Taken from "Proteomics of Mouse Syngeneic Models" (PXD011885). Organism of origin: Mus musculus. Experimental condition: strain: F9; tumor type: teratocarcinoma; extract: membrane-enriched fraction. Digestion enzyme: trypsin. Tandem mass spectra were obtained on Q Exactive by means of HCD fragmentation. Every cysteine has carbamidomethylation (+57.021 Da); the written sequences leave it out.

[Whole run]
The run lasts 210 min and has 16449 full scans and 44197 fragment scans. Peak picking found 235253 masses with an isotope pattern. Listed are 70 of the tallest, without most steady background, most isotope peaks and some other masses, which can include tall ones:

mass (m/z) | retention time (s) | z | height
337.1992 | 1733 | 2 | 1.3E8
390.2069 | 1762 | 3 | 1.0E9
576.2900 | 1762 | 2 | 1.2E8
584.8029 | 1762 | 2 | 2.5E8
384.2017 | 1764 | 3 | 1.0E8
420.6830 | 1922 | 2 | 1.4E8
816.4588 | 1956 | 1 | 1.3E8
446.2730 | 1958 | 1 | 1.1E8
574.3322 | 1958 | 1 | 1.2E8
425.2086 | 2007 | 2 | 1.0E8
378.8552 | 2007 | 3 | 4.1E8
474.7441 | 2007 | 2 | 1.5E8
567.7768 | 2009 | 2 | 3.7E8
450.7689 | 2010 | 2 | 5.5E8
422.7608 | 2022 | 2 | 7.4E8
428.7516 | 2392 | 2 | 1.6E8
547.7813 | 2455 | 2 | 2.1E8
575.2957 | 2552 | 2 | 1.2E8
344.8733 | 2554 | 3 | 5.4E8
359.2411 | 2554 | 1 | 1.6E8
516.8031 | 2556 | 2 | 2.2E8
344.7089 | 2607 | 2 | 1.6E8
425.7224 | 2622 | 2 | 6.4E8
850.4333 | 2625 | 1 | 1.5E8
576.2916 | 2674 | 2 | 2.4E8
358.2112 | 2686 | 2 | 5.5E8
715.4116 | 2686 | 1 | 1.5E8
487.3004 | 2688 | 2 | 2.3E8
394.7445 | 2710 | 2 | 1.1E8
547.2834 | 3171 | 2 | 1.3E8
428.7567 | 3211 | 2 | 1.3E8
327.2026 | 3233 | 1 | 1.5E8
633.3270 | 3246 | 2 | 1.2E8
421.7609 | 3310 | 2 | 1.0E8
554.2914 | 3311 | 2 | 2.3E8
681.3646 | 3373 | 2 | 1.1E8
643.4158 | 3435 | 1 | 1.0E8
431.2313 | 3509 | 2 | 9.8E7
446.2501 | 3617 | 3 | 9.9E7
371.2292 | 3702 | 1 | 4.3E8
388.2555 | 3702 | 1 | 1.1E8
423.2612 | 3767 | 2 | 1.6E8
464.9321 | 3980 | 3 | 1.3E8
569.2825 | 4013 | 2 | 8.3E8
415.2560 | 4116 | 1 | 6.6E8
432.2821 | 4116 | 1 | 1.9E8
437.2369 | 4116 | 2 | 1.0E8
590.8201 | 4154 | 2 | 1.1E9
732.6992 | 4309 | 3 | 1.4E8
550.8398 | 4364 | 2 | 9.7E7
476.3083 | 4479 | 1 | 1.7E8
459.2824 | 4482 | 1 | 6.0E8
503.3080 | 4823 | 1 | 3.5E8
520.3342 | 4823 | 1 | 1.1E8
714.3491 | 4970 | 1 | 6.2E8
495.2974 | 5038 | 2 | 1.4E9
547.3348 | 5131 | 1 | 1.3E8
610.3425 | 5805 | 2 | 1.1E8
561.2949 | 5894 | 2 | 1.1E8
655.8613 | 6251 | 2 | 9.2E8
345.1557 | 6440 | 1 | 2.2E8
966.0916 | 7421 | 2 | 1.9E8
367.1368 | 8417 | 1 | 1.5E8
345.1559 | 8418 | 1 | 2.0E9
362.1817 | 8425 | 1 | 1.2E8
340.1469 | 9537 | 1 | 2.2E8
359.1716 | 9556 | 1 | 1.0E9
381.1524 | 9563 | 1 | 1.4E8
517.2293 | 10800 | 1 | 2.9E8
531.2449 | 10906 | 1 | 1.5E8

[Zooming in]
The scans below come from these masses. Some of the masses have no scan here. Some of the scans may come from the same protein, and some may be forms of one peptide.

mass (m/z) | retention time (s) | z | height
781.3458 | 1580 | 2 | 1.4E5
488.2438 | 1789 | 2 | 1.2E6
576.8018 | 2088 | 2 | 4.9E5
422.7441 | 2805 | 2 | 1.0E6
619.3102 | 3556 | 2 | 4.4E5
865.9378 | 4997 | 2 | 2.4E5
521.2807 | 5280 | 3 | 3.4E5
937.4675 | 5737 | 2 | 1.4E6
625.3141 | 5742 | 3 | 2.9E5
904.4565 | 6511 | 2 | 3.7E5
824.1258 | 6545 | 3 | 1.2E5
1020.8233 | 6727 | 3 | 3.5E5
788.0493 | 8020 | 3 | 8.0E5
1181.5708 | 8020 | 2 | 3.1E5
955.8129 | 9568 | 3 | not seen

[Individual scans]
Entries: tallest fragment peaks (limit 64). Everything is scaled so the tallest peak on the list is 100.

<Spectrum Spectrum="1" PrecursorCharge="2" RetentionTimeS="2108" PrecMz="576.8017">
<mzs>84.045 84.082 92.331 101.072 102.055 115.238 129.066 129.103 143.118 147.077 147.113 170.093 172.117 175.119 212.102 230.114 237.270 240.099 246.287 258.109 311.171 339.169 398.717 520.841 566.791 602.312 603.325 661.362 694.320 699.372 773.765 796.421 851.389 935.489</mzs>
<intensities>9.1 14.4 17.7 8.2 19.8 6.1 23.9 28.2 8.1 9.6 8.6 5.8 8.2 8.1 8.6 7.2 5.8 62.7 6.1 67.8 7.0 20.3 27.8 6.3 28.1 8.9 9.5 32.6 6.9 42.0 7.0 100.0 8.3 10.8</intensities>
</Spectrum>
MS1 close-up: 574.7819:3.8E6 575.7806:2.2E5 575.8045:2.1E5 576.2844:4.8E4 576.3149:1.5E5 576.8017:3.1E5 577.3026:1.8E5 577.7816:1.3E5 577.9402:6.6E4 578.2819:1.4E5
Plausible peptides:
#1 EQVPPPAAESK	high
From: Transmembrane protein 214 (Tmem214, Q8BM55)
Fragment ions:
  84.045 imm E-H2O
  84.082 imm K-NH3
  101.072 imm Q
  102.055 a1+
  129.103 y1-H2O+
  147.113 y1+
  230.114 a2+
  240.099 b2-H2O+
  258.109 b2+
  339.169 b3-H2O+
  398.717 y8++
  602.312 y6+
  699.372 y7+
  796.421 y8+

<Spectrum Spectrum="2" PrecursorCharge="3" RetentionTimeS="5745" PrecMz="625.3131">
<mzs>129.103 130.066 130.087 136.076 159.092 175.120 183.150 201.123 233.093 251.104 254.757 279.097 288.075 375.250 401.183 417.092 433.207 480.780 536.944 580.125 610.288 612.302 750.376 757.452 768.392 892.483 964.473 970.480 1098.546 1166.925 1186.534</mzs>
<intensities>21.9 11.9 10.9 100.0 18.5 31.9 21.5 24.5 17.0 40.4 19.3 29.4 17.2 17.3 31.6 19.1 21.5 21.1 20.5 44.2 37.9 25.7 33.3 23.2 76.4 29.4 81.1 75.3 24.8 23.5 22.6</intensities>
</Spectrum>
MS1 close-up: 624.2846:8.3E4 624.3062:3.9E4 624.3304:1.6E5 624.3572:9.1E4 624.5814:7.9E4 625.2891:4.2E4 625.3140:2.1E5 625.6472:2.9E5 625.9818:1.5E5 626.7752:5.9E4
Plausible peptides:
#1 YDLSSPIQTTSTLYER	fairly high
From: Transmembrane protein 214 (Tmem214, Q8BM55)
Fragment ions:
  136.076 imm Y
  175.120 y1+
  201.123 internal-LS
  251.104 a2+
  279.097 b2+
  750.376 y6-H2O+
  768.392 y6+
  970.480 y8+
  1098.546 y9+

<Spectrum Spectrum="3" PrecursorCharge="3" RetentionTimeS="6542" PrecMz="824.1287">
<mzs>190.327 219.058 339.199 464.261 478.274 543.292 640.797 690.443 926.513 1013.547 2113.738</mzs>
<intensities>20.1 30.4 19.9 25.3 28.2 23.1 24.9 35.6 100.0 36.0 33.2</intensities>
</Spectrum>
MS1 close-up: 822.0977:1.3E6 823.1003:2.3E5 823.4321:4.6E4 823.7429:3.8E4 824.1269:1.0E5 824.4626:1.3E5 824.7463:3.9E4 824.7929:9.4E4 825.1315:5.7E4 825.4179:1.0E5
Plausible peptides:
#1 HLQVVLLDSNPLQSPPAQICLK	low
From: Leucine-rich repeat and calponin homology domain-containing protein 4 (Lrch4, Q921G6), if the peptide is right
Fragment ions:
  478.274 b4+
  690.443 b6+
  926.513 y8+
  1013.547 y9+

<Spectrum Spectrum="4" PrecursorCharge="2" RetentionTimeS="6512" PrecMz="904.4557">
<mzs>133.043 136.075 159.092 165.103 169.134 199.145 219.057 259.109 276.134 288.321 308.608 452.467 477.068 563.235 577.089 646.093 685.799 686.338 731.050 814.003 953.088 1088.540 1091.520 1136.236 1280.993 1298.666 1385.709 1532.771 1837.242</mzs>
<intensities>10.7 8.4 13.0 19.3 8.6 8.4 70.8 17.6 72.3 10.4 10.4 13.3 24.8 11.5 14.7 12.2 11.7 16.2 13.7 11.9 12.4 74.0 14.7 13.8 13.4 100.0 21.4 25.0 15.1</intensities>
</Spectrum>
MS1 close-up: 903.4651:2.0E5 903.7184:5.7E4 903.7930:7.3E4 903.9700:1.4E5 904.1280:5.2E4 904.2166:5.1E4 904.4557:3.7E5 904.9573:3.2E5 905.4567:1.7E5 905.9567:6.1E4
Plausible peptides:
#1 FQFSPLPVDEVSSPMK	fairly high
From: Toll-like receptor 2 (Tlr2, Q9QUN7)
Fragment ions:
  259.109 b2-NH3+
  276.134 b2+
  1088.540 y10+
  1298.666 y12+
  1385.709 y13+
  1532.771 y14+

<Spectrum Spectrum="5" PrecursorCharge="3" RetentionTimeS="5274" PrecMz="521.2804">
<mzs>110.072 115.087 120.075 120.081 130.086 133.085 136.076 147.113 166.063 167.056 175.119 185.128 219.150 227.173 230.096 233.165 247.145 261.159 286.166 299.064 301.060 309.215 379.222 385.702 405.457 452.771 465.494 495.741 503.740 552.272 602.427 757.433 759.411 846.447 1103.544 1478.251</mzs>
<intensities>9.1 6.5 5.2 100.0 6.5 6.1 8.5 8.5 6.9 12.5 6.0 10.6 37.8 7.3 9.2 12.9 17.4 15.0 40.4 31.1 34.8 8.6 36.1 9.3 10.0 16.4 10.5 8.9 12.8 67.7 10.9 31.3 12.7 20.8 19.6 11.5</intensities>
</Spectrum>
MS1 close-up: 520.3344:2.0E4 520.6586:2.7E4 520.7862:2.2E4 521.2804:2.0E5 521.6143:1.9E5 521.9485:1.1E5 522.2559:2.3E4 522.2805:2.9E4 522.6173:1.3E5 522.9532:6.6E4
Plausible peptides:
#1 VFLVPCSFSQHLK	high
From: Toll-like receptor 2 (Tlr2, Q9QUN7)
Fragment ions:
  110.072 imm H
  120.081 imm F
  130.086 y1-NH3+
  147.113 y1+
  219.150 a2+
  233.165 internal-FL-CO
  247.145 b2+
  261.159 internal-FL
  503.740 y8++
  552.272 y9++
  759.411 y6+
  846.447 y7+
  1103.544 y9+

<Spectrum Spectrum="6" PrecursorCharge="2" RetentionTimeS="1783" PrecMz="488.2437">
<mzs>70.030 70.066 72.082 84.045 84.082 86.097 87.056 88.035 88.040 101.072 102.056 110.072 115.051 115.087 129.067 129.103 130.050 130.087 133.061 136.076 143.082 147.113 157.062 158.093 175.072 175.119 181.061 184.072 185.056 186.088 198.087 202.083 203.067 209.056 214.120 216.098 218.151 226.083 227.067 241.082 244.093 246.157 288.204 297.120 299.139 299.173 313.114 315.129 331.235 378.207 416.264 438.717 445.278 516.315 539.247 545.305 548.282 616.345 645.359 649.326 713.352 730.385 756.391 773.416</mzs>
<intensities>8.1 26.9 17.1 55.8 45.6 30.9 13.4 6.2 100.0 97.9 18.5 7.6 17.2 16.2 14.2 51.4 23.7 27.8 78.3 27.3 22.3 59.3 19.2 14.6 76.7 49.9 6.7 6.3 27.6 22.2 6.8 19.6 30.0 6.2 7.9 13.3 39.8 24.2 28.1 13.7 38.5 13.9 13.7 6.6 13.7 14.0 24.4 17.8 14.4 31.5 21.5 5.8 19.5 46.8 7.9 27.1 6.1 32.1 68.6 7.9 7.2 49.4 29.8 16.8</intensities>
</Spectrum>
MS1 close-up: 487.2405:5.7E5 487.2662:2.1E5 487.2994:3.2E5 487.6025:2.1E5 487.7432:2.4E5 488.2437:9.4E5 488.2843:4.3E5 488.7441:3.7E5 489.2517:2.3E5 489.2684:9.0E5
Plausible peptides:
#1 DSQEANLAK	high
From: Emopamil-binding protein-like (Ebpl, Q9D0P0)
Fragment ions:
  84.045 imm E-H2O
  84.082 imm K-NH3
  86.097 imm L/I
  87.056 imm N
  88.040 a1+
  101.072 imm Q
  102.056 imm E
  129.103 y1-H2O+
  130.087 y1-NH3+
  147.113 y1+
  175.072 a2+
  185.056 b2-H2O+
  203.067 b2+
  218.151 y2+
  297.120 internal-EAN-H2O
  299.173 internal-ANL
  313.114 b3-H2O+
  315.129 internal-EAN
  331.235 y3+
  378.207 y7-H2O++
  445.278 y4+
  516.315 y5+
  645.359 y6+
  756.391 y7-NH3+
  773.416 y7+

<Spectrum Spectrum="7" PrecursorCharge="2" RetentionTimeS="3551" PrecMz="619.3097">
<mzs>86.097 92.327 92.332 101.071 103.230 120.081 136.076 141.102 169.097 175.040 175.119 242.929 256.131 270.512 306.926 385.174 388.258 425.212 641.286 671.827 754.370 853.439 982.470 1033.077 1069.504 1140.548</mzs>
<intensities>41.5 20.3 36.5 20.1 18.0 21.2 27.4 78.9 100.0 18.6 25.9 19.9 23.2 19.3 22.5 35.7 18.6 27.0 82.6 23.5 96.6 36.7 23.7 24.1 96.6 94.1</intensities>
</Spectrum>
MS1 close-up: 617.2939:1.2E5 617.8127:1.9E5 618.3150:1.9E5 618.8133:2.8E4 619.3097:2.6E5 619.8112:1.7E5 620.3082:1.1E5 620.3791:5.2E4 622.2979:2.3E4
Plausible peptides:
#1 PASEVISEYSR	high
From: Vesicle transport protein USE1 (Use1, Q9CQ56)
Fragment ions:
  86.097 imm L/I
  136.076 imm Y
  141.102 a2+
  169.097 b2+
  175.119 y1+
  256.131 b3+
  385.174 b4+
  425.212 y3+
  641.286 y5+
  754.370 y6+
  853.439 y7+
  982.470 y8+
  1069.504 y9+
  1140.548 y10+

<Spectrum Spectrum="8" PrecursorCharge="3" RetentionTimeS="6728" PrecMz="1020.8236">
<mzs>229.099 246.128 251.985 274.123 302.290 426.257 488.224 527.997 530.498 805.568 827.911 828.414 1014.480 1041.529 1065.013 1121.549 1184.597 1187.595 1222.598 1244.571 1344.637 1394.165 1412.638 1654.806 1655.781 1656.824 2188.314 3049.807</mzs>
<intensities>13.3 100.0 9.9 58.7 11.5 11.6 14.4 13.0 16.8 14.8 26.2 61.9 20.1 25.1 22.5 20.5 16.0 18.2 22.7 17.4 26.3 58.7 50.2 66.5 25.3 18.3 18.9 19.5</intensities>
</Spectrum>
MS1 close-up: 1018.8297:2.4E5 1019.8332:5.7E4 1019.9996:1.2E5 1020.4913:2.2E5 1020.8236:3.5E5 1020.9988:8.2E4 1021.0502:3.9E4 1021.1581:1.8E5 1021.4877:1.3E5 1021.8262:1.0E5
Plausible peptides:
#1 CIVDEAMLTGESVPQ(deam)MKEPIEDLSPDR	low
From: Endoplasmic reticulum transmembrane helix translocase (Atp13a1, Q9EPE9), if the peptide is right
Fragment ions:
  246.128 a2+
  274.123 b2+
  488.224 b4+
  828.414 y14++
  1014.480 y18++
  1041.529 y9+
  1065.013 y19++
  1121.549 y20++
  1222.598 y22++
  1344.637 y24++
  1394.165 y25++
  1655.781 y14+

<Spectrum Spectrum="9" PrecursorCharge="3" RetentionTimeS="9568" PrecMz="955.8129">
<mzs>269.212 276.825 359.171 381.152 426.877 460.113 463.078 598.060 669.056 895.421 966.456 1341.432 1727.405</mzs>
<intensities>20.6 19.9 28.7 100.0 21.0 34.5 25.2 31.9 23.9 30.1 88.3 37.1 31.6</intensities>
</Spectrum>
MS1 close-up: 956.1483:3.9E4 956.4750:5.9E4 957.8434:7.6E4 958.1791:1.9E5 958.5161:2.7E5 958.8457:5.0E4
Plausible peptides:
#1 MINVYLSLFSQGAESITTYTFNTHK	low
From: Isoform 2 of Centromere protein V (Cenpv, Q9CXS4-2), if the peptide is right
Fragment ions:
  359.171 b3+
  966.456 y17++

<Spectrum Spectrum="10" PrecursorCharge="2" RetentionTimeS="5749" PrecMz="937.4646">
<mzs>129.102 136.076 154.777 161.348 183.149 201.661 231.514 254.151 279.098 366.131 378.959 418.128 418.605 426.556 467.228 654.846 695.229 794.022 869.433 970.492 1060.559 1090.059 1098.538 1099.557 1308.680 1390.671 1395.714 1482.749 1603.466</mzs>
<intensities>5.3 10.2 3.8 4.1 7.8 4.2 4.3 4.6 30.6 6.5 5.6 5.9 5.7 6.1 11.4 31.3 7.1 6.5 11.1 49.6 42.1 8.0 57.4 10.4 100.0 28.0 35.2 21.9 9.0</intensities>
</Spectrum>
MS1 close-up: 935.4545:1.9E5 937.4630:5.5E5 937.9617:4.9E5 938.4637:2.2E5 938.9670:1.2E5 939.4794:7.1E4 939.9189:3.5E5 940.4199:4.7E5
Same neutral mass as scan 2, at another charge and at about the same time. Recurring here: scan 2's b2+, y8+ and y9+.
Plausible peptides:
#1 YDLSSPIQTTSTLYER	high
From: Transmembrane protein 214 (Tmem214, Q8BM55)
Fragment ions:
  136.076 imm Y
  279.098 b2+
  467.228 y3+
  654.846 y11++
  869.433 y7+
  970.492 y8+
  1098.538 y9+
  1308.680 y11+
  1390.671 b13-NH3+
  1395.714 y12+
  1482.749 y13+

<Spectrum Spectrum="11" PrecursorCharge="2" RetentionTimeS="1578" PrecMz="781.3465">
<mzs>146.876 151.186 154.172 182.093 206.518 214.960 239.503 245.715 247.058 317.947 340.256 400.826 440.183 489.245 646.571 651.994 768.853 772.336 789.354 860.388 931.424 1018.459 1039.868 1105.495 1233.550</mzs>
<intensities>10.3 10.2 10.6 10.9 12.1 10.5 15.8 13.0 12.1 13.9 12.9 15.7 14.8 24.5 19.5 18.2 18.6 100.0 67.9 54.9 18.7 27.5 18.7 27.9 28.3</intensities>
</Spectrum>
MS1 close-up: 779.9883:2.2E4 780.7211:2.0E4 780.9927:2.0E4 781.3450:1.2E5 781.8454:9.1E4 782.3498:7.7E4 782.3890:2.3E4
Plausible peptides:
#1 QAEQSSAAGQDGEAGR	fairly high
From: RNA-binding protein PNO1 (Pno1, Q9CPS7)
Fragment ions:
  182.093 b2-H2O+
  440.183 b4-NH3+
  489.245 y5+
  772.336 prec-H2O++
  789.354 y8+
  860.388 y9+
  931.424 y10+
  1018.459 y11+
  1105.495 y12+
  1233.550 y13+

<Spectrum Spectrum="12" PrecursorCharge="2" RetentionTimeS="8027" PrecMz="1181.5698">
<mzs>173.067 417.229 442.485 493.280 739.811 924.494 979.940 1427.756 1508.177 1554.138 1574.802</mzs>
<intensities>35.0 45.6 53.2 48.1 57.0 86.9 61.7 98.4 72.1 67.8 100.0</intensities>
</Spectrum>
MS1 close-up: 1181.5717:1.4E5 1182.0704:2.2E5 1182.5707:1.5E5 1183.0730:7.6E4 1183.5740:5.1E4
Plausible peptides:
#1 IVDDCGGAFTMGTIGGGIFQAFK	low
From: Mitochondrial import inner membrane translocase subunit Tim17-A (Timm17a, Q9Z0V8), if the peptide is right
Fragment ions:
  493.280 y4+
  924.494 y9+
  1427.756 y14+
  1574.802 y15+

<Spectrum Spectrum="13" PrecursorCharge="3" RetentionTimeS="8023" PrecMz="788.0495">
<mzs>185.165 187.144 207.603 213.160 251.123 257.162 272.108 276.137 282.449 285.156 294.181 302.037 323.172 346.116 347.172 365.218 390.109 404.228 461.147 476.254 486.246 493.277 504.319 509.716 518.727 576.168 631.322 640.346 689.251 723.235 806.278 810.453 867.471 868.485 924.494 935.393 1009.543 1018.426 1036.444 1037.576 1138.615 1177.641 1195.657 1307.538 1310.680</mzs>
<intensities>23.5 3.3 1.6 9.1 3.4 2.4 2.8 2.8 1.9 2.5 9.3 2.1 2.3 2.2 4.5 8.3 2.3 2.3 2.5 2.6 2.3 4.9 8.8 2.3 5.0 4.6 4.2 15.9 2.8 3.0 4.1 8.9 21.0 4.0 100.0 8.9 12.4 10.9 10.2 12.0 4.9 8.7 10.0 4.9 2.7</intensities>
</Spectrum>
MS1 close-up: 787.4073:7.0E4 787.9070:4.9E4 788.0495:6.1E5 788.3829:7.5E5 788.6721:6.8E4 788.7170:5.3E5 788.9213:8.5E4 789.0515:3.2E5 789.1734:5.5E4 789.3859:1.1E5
Plausible peptides:
#1 IVDDCGGAFTMGTIGGGIFQAFK	high
From: Mitochondrial import inner membrane translocase subunit Tim17-A (Timm17a, Q9Z0V8)
Fragment ions:
  185.165 a2+
  213.160 b2+
  276.137 internal-FQ
  285.156 internal-IGGG
  294.181 y2+
  346.116 internal-CGGA
  347.172 internal-FQA
  365.218 y3+
  390.109 internal-DCGG
  476.254 y4-NH3+
  493.277 y4+
  640.346 y5+
  810.453 y7+
  867.471 y8+
  924.494 y9+
  935.393 b9+
  1018.426 b10-H2O+
  1036.444 b10+
  1037.576 y10+
  1138.615 y11+
  1177.641 y12-H2O+
  1195.657 y12+
  1307.538 b13-H2O+

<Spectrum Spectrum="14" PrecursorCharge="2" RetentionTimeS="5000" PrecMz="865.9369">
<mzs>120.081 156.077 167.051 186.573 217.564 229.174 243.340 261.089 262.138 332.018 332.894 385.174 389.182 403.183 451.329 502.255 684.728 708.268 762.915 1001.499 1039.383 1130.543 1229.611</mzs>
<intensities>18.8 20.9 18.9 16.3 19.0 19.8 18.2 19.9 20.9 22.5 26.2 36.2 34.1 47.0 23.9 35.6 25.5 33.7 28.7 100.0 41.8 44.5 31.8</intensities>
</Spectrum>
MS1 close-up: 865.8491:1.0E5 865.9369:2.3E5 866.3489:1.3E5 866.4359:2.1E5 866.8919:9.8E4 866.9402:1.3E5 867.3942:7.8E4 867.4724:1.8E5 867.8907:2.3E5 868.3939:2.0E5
Plausible peptides:
#1 VSDTVVEPYNATLSVH	fairly high
From: Tubulin beta-4B chain (Tubb4b, P68372) (or a close relative)
Fragment ions:
  156.077 y1+
  385.174 b4-H2O+
  403.183 b4+
  502.255 b5+
  1001.499 y9+
  1130.543 y10+
  1229.611 y11+

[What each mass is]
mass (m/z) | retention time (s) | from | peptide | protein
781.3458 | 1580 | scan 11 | QAEQSSAAGQDGEAGR | Pno1
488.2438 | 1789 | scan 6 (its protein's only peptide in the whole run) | DSQEANLAK | Ebpl (rests on one peptide)
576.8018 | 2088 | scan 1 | EQVPPPAAESK | Tmem214
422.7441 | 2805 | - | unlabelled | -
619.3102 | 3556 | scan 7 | PASEVISEYSR | Use1
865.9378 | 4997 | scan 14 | VSDTVVEPYNATLSVH | Tubb4b (or a close relative)
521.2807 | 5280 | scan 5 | VFLVPCSFSQHLK | Tlr2
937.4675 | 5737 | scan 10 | YDLSSPIQTTSTLYER | Tmem214
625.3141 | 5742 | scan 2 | YDLSSPIQTTSTLYER | Tmem214
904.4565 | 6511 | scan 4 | FQFSPLPVDEVSSPMK | Tlr2
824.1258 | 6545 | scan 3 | HLQVVLLDSNPLQSPPAQICLK (uncertain) | Lrch4, if the peptide is right
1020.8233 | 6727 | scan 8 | CIVDEAMLTGESVPQ(deam)MKEPIEDLSPDR (uncertain) | Atp13a1, if the peptide is right
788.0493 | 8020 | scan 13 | IVDDCGGAFTMGTIGGGIFQAFK | Timm17a
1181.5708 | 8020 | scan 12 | IVDDCGGAFTMGTIGGGIFQAFK (uncertain) | Timm17a, if the peptide is right
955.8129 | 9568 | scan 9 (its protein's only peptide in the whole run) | MINVYLSLFSQGAESITTYTFNTHK (uncertain) | Cenpv, if the peptide is right (rests on one peptide)

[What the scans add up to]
- Scans 1, 2 and 10: 2 peptides of Transmembrane protein 214 (Tmem214, Q8BM55). These scans cover residues 47-62 and 74-84 of its 687 residues.
- Scans 4 and 5: 2 peptides of Toll-like receptor 2 (Tlr2, Q9QUN7). These scans cover residues 237-252 and 348-360 of its 784 residues.